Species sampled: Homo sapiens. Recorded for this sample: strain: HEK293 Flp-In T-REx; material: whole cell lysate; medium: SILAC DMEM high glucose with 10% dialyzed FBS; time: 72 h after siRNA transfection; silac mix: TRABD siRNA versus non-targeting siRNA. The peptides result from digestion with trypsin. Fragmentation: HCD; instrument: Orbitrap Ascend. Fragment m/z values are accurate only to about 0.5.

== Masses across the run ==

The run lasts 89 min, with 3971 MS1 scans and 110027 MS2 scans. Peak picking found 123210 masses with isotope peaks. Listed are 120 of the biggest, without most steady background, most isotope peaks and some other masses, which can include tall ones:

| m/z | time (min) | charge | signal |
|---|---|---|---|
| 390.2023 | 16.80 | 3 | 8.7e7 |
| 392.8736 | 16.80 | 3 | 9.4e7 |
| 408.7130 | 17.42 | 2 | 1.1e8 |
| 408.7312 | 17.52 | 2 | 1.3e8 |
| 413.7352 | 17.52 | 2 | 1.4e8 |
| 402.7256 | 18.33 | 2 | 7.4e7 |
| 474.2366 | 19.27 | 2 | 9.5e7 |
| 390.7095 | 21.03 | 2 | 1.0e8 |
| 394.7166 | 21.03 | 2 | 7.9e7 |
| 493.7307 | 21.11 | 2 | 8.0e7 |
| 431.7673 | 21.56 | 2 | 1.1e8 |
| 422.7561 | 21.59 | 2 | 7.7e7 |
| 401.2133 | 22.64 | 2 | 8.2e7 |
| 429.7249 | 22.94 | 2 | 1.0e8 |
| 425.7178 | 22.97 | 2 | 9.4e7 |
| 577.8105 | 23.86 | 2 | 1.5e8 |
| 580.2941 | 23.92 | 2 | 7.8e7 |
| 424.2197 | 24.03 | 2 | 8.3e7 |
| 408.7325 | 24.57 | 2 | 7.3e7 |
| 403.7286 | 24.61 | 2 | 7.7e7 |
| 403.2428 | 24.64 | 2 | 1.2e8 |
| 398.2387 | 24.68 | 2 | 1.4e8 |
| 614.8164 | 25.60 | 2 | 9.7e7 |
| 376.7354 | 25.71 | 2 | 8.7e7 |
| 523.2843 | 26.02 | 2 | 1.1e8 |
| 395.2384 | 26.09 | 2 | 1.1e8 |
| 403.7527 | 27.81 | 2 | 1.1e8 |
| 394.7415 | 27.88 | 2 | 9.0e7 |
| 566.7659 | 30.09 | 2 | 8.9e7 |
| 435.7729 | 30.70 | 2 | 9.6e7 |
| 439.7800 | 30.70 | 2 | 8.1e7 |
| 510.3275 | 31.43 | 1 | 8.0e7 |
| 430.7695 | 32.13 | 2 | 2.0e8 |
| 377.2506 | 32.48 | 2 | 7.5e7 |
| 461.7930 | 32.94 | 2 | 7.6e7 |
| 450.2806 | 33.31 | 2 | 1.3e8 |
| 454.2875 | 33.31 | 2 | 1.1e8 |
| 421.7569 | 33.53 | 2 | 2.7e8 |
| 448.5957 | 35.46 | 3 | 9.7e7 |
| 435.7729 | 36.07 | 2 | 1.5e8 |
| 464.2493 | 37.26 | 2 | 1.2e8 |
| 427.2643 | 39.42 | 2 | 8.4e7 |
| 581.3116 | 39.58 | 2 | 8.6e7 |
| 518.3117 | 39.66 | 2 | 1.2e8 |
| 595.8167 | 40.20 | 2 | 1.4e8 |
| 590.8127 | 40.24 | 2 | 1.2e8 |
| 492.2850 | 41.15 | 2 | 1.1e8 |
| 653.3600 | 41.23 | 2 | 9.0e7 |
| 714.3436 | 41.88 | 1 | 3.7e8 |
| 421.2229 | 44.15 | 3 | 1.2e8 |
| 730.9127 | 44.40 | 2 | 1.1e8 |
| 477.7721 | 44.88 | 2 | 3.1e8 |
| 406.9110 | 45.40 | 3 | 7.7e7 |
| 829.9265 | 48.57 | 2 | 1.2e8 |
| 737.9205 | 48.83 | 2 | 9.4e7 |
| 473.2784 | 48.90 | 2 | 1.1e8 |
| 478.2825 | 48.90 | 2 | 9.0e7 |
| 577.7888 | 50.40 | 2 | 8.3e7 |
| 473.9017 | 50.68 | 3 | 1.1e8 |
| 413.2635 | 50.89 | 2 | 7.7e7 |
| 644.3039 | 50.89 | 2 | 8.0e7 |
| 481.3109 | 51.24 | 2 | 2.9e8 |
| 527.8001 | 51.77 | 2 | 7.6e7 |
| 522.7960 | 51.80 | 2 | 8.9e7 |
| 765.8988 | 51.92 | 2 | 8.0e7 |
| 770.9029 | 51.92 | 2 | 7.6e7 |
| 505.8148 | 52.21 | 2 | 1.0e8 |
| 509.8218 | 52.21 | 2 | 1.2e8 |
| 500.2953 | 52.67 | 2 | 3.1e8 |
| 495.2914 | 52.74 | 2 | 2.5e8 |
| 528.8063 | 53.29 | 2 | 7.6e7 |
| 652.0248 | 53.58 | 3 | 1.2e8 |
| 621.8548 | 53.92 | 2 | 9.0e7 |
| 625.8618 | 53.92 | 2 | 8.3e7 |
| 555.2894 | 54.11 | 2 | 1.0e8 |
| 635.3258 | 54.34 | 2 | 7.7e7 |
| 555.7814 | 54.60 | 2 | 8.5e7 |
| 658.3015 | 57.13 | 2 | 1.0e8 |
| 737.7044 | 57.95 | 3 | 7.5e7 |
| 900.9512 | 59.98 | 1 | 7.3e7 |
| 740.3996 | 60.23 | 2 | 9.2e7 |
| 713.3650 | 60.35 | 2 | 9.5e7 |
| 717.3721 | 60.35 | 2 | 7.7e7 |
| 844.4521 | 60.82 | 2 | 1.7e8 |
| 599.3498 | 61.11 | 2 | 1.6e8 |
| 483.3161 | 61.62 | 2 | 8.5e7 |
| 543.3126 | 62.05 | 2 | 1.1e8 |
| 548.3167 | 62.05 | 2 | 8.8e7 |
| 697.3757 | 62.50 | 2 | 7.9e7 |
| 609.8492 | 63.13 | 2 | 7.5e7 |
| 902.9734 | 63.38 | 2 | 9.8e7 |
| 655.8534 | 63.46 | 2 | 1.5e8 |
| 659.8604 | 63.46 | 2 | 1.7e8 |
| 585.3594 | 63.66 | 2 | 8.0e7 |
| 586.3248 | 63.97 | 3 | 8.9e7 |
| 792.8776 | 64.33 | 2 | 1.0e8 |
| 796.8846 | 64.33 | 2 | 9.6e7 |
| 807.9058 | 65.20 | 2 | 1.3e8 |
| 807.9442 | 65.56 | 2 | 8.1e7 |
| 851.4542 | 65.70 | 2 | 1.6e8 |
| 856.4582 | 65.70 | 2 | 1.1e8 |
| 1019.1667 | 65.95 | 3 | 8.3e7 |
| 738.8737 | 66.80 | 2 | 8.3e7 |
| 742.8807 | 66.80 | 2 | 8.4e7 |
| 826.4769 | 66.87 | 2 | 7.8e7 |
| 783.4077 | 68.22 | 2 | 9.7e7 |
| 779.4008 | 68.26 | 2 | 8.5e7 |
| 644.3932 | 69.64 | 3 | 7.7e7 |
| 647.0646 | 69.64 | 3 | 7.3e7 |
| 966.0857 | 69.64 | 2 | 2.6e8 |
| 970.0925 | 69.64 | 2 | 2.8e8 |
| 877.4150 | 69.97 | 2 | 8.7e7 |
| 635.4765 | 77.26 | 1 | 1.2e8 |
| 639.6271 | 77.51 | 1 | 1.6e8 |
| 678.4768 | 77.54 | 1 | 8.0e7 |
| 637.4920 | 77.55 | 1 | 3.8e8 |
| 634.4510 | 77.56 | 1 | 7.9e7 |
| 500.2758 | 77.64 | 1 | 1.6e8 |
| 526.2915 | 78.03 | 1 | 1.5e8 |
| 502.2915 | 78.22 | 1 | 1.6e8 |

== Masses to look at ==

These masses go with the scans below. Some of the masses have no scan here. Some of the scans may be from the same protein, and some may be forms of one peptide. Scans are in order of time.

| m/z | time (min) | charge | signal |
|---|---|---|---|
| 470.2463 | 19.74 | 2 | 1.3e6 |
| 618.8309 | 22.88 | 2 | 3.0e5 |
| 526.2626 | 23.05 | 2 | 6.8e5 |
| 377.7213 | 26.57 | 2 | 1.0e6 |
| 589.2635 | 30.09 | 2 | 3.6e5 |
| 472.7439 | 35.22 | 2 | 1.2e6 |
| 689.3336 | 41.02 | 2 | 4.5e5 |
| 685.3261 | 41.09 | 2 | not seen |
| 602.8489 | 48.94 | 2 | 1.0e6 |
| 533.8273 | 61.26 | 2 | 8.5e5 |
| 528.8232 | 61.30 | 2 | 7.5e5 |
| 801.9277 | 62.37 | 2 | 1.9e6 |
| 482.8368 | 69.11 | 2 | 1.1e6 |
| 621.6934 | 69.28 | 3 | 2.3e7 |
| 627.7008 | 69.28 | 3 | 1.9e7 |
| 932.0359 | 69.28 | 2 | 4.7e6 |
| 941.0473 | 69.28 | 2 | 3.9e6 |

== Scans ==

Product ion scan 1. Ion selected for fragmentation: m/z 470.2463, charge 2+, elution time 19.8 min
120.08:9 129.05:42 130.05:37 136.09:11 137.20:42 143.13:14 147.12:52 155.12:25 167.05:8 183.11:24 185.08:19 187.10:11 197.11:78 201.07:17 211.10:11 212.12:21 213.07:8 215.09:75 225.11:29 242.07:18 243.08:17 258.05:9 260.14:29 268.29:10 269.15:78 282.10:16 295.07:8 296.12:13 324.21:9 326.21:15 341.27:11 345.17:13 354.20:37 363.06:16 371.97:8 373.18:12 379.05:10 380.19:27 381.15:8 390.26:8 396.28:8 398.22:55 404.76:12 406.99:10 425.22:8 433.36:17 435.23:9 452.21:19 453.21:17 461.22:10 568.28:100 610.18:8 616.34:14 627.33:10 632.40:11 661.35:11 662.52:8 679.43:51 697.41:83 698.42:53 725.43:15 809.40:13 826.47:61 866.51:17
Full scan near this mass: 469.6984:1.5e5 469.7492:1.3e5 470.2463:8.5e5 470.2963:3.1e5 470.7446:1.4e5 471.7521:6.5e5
Identified fragments: 155.12 = y1, 212.12 = y2, 269.15 = y3, 398.22 = y4, 568.28 = y6, 697.41 = y7, 243.08 = b2, 371.97 = b3, 137.20 = y1-18, 380.19 = y4-18, 452.21 = y5-17, 225.11 = b2-18, 354.20 = b3-18, 215.09 = a2, 461.22 = precursor-18^2
Best candidate: ELEVAEGGK[Label:13C(6)15N(2)] 0.99

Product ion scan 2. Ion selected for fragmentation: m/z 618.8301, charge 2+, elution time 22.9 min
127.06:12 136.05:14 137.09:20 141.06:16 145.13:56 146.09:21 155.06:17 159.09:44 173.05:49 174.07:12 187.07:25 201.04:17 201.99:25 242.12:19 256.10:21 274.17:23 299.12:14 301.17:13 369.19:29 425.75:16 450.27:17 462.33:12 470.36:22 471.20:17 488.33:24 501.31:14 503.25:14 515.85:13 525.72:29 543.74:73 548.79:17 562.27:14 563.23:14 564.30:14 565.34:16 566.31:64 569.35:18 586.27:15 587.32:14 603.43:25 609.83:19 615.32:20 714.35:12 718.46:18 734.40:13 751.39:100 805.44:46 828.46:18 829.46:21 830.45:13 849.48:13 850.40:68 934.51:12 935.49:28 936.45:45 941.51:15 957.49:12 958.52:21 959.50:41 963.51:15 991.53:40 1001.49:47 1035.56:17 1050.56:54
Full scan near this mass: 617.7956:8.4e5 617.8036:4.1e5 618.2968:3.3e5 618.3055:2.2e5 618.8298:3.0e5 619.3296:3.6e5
Identified fragments: 155.06 = y1, 450.27 = y3, 565.34 = y4, 751.39 = y6, 850.40 = y7, 425.75 = y7^2, 963.51 = y8, 1050.56 = y9, 187.07 = b2, 274.17 = b3, 137.09 = y1-18, 734.40 = y6-17, 256.10 = b3-18, 369.19 = b4-18, 159.09 = a2, 609.83 = precursor-18^2
Best candidate: SVSLVGEDER[Label:13C(6)15N(4)]K[Label:13C(6)15N(2)] 0.99

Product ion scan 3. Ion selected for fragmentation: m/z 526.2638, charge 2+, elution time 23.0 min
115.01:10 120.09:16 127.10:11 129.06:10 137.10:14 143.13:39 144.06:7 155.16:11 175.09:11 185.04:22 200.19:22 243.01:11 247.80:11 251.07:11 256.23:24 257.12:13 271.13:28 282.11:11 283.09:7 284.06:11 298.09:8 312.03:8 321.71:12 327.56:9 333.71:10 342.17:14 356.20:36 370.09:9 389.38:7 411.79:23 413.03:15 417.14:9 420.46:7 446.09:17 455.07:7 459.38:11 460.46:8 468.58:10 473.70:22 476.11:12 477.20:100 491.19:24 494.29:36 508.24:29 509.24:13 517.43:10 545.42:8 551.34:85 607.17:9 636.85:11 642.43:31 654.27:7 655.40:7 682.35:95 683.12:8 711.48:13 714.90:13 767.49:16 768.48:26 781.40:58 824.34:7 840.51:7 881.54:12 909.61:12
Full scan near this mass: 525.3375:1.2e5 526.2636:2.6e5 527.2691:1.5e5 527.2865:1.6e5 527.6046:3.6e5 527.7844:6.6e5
Identified fragments: 185.04 = y1, 494.29 = y4, 551.34 = y5, 682.35 = y6, 781.40 = y7, 909.61 = y8, 143.13 = b2, 271.13 = b3, 370.09 = b4, 655.40 = b7, 517.43 = precursor-18^2
Best candidate: AAQVMGPPDR[Label:13C(6)15N(4)] 0.99

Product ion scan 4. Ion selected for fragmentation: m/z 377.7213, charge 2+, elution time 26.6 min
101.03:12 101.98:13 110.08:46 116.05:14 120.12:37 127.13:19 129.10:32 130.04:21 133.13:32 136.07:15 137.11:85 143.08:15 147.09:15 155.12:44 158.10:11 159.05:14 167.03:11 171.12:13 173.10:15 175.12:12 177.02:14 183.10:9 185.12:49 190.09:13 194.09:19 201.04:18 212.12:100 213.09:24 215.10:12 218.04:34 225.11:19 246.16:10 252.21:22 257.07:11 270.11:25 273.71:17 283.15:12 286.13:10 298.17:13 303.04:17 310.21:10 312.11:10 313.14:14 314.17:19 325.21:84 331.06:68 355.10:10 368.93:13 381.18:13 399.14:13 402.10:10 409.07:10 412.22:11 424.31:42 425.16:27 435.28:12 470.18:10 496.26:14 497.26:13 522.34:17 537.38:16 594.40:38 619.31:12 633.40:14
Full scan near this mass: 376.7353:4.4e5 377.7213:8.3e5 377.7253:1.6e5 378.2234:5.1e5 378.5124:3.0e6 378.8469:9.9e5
Identified fragments: 155.12 = y1, 212.12 = y2, 325.21 = y3, 424.31 = y4, 537.38 = y5, 594.40 = y6, 218.04 = b2, 331.06 = b3, 137.11 = y1-18, 194.09 = y2-18, 313.14 = b3-18, 412.22 = b4-18, 133.13 = a1, 190.09 = a2, 303.04 = a3, 368.93 = precursor-18^2
Best candidate: C[Carbamidomethyl]GLVIGK[Label:13C(6)15N(2)] 0.99

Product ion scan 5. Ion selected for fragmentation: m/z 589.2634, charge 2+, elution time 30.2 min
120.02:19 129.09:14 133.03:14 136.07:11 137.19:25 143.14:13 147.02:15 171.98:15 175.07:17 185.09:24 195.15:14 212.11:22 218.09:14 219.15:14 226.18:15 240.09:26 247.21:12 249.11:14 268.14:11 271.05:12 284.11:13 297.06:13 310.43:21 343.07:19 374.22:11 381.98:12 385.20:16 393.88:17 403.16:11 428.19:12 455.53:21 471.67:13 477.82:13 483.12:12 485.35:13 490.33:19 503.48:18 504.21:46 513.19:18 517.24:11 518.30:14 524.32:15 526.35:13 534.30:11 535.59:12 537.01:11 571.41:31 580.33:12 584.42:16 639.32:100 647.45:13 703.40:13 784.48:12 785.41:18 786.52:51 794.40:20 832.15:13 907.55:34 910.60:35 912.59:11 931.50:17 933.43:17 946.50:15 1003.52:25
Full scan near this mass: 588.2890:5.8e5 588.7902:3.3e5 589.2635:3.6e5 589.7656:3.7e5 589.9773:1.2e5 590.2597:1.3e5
Identified fragments: 226.18 = y2, 297.06 = y3, 428.19 = y4, 639.32 = y6, 786.52 = y7, 393.88 = y7^2, 946.50 = y8, 1003.52 = y9, 175.07 = b2, 137.19 = y1-18, 374.22 = b4-18, 147.02 = a2, 580.33 = precursor-18^2, 120.02 = imm. F
Best candidate: SSGC[Carbamidomethyl]FPNMAAK[Label:13C(6)15N(2)] 0.99

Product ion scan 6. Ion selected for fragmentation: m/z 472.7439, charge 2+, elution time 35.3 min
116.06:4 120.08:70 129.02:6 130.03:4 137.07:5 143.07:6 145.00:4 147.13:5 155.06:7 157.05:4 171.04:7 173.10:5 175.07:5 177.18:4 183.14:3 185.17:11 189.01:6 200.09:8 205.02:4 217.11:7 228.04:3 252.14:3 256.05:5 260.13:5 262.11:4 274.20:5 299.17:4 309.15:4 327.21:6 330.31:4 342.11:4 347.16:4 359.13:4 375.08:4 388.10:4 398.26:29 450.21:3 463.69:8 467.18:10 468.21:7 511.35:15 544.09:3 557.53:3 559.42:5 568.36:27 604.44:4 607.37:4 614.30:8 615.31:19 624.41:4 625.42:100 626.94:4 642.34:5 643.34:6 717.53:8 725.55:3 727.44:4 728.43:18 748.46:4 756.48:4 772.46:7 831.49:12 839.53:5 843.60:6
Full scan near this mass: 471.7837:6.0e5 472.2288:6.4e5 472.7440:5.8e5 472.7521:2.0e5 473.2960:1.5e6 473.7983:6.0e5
Identified fragments: 185.17 = y1, 327.21 = y3, 398.26 = y4, 511.35 = y5, 568.36 = y6, 625.42 = y7, 772.46 = y8, 173.10 = b2, 155.06 = b2-18, 359.13 = b4-18, 145.00 = a2, 120.08 = imm. F
Best candidate: DGFGGLAAAR[Label:13C(6)15N(4)] 0.99

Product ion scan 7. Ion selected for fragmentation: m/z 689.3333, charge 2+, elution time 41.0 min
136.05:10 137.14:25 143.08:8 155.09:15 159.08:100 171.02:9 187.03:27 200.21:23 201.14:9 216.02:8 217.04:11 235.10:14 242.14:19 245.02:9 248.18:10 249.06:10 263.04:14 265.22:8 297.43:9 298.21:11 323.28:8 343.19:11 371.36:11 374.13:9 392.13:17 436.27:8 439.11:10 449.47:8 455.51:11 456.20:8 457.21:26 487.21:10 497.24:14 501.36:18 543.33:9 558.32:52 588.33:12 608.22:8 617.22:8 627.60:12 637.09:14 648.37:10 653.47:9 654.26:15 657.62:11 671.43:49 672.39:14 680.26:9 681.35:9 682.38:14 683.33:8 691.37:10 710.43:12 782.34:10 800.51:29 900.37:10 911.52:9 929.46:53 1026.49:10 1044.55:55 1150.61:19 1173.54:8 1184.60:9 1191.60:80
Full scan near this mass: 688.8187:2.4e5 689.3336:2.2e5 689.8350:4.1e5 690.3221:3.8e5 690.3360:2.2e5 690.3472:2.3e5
Identified fragments: 155.09 = y1, 242.14 = y2, 343.19 = y3, 457.21 = y4, 558.32 = y5, 671.43 = y6, 800.51 = y7, 929.46 = y8, 1044.55 = y9, 1191.60 = y10, 187.03 = b2, 137.14 = y1-18, 456.20 = y8-18^2, 1026.49 = y9-18, 1173.54 = y10-18, 159.08 = a2, 680.26 = precursor-18^2, 672.39 = y6 M+1
Best candidate: SVFDEELTNTSK[Label:13C(6)15N(2)] 0.99

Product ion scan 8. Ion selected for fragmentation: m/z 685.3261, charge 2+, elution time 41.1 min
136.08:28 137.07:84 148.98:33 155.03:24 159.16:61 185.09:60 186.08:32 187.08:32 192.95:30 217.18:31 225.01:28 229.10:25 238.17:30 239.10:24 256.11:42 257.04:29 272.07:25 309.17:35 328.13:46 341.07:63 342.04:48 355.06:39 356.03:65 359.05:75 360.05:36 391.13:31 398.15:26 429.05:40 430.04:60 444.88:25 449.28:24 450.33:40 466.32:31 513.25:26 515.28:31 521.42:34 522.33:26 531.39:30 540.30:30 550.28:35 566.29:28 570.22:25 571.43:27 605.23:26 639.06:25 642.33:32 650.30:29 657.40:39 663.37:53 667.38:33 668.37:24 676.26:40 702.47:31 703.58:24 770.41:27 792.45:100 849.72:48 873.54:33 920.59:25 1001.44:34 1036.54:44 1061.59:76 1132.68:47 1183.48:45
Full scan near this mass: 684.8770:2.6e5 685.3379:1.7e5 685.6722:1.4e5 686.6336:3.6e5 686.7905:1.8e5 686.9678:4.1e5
Against scan 7, the neutral mass is about 8.01 Da lighter. Shifted by that mass: scan 7's y5 to 550.28, y6 to 663.37, y7 to 792.45, y9 to 1036.54, y10 to 1183.48.
Identified fragments: 550.28 = y5, 663.37 = y6, 792.45 = y7, 1036.54 = y9, 1183.48 = y10, 159.16 = a2, 449.28 = y4 or b4, 676.26 = precursor-18^2
Best candidate: SVFDEELTNTSK 0.90

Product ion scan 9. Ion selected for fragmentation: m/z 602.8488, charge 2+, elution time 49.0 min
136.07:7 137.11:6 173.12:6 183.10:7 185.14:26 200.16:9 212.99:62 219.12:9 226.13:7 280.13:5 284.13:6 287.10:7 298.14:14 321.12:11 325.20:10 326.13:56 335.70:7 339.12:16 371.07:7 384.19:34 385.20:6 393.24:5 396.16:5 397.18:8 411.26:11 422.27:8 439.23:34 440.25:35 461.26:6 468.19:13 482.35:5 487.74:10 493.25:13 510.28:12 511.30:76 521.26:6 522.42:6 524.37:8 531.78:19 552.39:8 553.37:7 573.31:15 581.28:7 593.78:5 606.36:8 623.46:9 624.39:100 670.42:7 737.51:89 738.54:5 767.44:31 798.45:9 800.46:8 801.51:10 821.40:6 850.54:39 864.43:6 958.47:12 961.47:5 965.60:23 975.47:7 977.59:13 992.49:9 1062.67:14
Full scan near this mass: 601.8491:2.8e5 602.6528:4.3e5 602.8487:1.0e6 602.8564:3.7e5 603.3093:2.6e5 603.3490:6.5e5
Identified fragments: 185.14 = y1, 339.12 = y3, 440.25 = y4, 511.30 = y5, 624.39 = y6, 737.51 = y7, 850.54 = y8, 965.60 = y9, 1062.67 = y10, 531.78 = y10^2, 468.19 = b5, 581.28 = b6, 321.12 = y3-18, 422.27 = y4-18, 493.25 = y5-18, 606.36 = y6-18, 738.54 = y7 M+1
Best candidate: AAPDILIATPGR[Label:13C(6)15N(4)] 0.99

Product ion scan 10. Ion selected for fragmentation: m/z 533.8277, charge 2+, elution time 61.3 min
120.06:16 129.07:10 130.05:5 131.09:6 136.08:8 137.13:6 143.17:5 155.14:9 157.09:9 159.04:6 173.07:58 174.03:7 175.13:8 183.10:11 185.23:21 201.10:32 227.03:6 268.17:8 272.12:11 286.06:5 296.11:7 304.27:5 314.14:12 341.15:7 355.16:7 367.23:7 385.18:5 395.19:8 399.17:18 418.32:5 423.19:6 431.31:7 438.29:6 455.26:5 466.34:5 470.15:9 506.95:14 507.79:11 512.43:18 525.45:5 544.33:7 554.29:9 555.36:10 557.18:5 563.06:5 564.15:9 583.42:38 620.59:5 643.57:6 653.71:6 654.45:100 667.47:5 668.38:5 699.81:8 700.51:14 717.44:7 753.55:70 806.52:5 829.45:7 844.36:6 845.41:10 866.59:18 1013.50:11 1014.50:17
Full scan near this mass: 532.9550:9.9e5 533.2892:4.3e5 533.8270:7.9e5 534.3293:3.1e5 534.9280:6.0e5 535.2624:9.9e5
Identified fragments: 185.23 = y1, 399.17 = y3, 512.43 = y4, 583.42 = y5, 654.45 = y6, 753.55 = y7, 866.59 = y8, 201.10 = b2, 314.14 = b3, 555.36 = b6, 668.38 = b7, 268.17 = y2-18, 183.10 = b2-18, 296.11 = b3-18, 395.19 = b4-18, 466.34 = b5-18, 173.07 = a2, 385.18 = a4
Best candidate: EAIVAALLTR[Label:13C(6)15N(4)] 0.99

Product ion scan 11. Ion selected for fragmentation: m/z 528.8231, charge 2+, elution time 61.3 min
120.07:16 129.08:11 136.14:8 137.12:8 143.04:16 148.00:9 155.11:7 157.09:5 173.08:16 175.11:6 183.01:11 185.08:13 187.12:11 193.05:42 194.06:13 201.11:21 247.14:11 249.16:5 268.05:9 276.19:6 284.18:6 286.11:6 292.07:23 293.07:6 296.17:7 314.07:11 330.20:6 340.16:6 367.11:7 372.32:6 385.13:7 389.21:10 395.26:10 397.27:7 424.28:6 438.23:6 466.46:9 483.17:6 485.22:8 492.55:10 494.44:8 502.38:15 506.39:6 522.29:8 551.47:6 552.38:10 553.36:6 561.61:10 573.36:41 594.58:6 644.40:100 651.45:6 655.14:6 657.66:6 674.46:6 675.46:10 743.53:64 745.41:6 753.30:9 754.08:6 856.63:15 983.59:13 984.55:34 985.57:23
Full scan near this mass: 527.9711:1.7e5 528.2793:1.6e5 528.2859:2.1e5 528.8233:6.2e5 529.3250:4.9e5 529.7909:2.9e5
Against scan 10, the neutral mass is about 10.01 Da lighter. Shared peaks include scan 10's b2 and b3. Moved by the same mass: that scan's y1 to 175.11, y3 to 389.21, y4 to 502.38, y5 to 573.36, y6 to 644.40.
Identified fragments: 175.11 = y1, 276.19 = y2, 389.21 = y3, 502.38 = y4, 573.36 = y5, 644.40 = y6, 743.53 = y7, 856.63 = y8, 201.11 = b2, 314.07 = b3, 157.09 = y1-18, 485.22 = y4-17, 183.01 = b2-18, 296.17 = b3-18, 395.26 = b4-18, 173.08 = a2, 286.11 = a3
Best candidate: EAIVAALLTR 0.99

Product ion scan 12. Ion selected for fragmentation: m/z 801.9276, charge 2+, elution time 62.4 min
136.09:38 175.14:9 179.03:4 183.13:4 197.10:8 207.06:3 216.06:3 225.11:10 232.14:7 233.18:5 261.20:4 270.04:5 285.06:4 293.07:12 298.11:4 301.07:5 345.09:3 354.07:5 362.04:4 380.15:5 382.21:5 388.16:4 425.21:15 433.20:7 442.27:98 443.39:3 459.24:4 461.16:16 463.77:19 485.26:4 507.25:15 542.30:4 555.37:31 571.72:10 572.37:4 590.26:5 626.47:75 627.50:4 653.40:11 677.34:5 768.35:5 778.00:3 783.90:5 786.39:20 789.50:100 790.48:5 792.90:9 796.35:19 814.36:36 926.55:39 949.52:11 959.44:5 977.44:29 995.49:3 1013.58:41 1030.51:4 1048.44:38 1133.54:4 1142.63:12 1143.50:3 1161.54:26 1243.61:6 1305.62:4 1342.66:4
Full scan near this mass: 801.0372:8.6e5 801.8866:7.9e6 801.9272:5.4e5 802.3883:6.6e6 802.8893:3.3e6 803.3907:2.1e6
Identified fragments: -
Best candidate: no peptide assigned

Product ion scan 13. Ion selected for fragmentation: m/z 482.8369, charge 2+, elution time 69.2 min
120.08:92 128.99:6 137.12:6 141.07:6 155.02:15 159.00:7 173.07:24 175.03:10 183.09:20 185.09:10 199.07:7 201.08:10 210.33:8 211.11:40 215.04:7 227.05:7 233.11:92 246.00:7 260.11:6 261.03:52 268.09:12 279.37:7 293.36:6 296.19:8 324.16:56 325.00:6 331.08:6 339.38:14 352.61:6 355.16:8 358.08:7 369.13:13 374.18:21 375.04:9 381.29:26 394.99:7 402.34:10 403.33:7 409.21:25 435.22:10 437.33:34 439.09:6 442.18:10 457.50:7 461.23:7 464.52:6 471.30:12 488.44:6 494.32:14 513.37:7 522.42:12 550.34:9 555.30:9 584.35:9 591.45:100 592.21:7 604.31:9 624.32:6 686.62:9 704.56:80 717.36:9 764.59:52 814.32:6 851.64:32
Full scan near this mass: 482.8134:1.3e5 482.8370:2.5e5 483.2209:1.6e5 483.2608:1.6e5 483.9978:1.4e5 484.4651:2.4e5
Identified fragments: 155.02 = y1, 268.09 = y2, 381.29 = y3, 494.32 = y4, 591.45 = y5, 296.19 = y5^2, 704.56 = y6, 851.64 = y7, 261.03 = b2, 374.18 = b3, 471.30 = b4, 584.35 = b5, 137.12 = y1-18, 233.11 = a2, 120.08 = imm. F
Best candidate: LFLPLILK[Label:13C(6)15N(2)] 0.99

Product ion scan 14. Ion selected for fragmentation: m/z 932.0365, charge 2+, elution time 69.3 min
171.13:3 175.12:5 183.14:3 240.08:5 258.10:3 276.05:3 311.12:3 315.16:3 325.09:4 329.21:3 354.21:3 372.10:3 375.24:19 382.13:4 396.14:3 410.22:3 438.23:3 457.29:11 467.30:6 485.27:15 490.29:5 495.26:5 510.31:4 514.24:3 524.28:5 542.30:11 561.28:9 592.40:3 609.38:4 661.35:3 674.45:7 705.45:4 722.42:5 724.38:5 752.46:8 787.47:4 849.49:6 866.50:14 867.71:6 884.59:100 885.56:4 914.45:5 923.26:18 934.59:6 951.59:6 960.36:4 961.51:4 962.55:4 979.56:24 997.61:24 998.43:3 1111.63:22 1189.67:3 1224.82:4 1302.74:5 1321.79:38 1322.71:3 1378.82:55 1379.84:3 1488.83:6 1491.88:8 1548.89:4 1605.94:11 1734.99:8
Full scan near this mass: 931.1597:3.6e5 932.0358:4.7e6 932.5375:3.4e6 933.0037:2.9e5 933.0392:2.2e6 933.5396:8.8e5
Identified fragments: 175.12 = y1, 276.05 = y2, 375.24 = y3, 490.29 = y4, 561.28 = y5, 674.45 = y6, 787.47 = y7, 884.59 = y8, 997.61 = y9, 1111.63 = y10, 1224.82 = y11, 1321.79 = y12, 661.35 = y12^2, 1378.82 = y13, 1491.88 = y14, 1548.89 = y15, 1605.94 = y16, 1734.99 = y17, 315.16 = b3, 372.10 = b4, 485.27 = b5, 542.30 = b6, 752.46 = b8, 866.50 = b9, 979.56 = b10, 1189.67 = b12, 1302.74 = b13, 1488.83 = b15, 240.08 = b2-18, 354.21 = b4-18, 467.30 = b5-18, 524.28 = b6-18, 849.49 = b9-17, 962.55 = b10-17, 457.29 = a5, 514.24 = a6, 724.38 = a8, 951.59 = a10, 923.26 = precursor-18^2, 885.56 = y8 M+1, 998.43 = y9 M+1, 1322.71 = y12 M+1, 1379.84 = y13 M+1
Best candidate: KEGGLGPLNIPLLADVTR 0.99

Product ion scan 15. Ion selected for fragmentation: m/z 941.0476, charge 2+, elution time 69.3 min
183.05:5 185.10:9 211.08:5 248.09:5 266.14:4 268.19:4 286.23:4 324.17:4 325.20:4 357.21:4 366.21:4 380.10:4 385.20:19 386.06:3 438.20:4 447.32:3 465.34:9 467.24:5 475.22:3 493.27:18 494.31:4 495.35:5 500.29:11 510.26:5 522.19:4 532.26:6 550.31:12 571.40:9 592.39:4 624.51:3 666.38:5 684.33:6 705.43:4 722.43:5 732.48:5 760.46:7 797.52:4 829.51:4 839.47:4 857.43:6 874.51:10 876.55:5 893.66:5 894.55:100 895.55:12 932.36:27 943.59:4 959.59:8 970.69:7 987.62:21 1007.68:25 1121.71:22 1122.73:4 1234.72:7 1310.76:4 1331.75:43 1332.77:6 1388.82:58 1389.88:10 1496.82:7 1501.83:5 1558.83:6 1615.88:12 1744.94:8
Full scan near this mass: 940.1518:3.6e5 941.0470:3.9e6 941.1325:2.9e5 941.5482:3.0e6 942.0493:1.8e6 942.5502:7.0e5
Identified fragments: 185.10 = y1, 286.23 = y2, 385.20 = y3, 500.29 = y4, 571.40 = y5, 684.33 = y6, 797.52 = y7, 894.55 = y8, 1007.68 = y9, 1121.71 = y10, 1234.72 = y11, 1331.75 = y12, 1388.82 = y13, 1501.83 = y14, 1558.83 = y15, 1615.88 = y16, 1744.94 = y17, 266.14 = b2, 380.10 = b4, 493.27 = b5, 550.31 = b6, 760.46 = b8, 874.51 = b9, 987.62 = b10, 1310.76 = b13, 1496.82 = b15, 268.19 = y2-18, 876.55 = y8-18, 495.35 = y9-18^2, 248.09 = b2-18, 475.22 = b5-18, 532.26 = b6-18, 857.43 = b9-17, 970.69 = b10-17, 465.34 = a5, 732.48 = a8, 959.59 = a10, 932.36 = precursor-18^2, 386.06 = y3 M+1, 494.31 = b5 M+1, 895.55 = y8 M+1, 1122.73 = y10 M+1, 1332.77 = y12 M+1, 1389.88 = y13 M+1
Best candidate: K[Label:13C(6)15N(2)]EGGLGPLNIPLLADVTR[Label:13C(6)15N(4)] 0.99

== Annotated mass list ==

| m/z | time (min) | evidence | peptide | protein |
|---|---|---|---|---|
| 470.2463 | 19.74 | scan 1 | ELEVAEGGK[Label:13C(6)15N(2)] | CDC37 |
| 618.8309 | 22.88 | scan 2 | SVSLVGEDER[Label:13C(6)15N(4)]K[Label:13C(6)15N(2)] | DDX27 |
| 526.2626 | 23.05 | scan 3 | AAQVMGPPDR[Label:13C(6)15N(4)] | FUBP3 |
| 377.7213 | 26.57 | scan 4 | C[Carbamidomethyl]GLVIGK[Label:13C(6)15N(2)] | FUBP3 |
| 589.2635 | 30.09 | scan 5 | SSGC[Carbamidomethyl]FPNMAAK[Label:13C(6)15N(2)] | FUBP3 |
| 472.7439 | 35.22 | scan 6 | DGFGGLAAAR[Label:13C(6)15N(4)] | FUBP3 |
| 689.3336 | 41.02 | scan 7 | SVFDEELTNTSK[Label:13C(6)15N(2)] | DDX27 |
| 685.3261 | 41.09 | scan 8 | SVFDEELTNTSK | DDX27 |
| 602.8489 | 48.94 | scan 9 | AAPDILIATPGR[Label:13C(6)15N(4)] | DDX27 |
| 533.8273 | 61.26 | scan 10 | EAIVAALLTR[Label:13C(6)15N(4)] | DDX27 |
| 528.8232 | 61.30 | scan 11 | EAIVAALLTR | DDX27 |
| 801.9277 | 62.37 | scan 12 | unknown | - |
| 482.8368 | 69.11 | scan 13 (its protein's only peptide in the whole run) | LFLPLILK[Label:13C(6)15N(2)] | GXYLT1 (rests on one peptide) |
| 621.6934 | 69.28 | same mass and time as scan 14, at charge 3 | KEGGLGPLNIPLLADVTR | PRDX2 |
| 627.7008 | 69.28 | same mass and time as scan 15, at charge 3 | K[Label:13C(6)15N(2)]EGGLGPLNIPLLADVTR[Label:13C(6)15N(4)] | PRDX2 |
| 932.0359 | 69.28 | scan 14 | KEGGLGPLNIPLLADVTR | PRDX2 |
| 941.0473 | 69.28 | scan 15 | K[Label:13C(6)15N(2)]EGGLGPLNIPLLADVTR[Label:13C(6)15N(4)] | PRDX2 |

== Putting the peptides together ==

- Scans 2, 7, 8, 9, 10 and 11: 4 peptides of Probable ATP-dependent RNA helicase DDX27 (DDX27, Q96GQ7). These scans cover residues 307-318, 420-429, 532-542 and 715-726 of its 765 residues.
- Scans 3, 4, 5 and 6: 4 peptides of Far upstream element-binding protein 3 (FUBP3, Q96I24). These scans cover residues 300-309, 328-337, 366-372 and 457-467 of its 572 residues.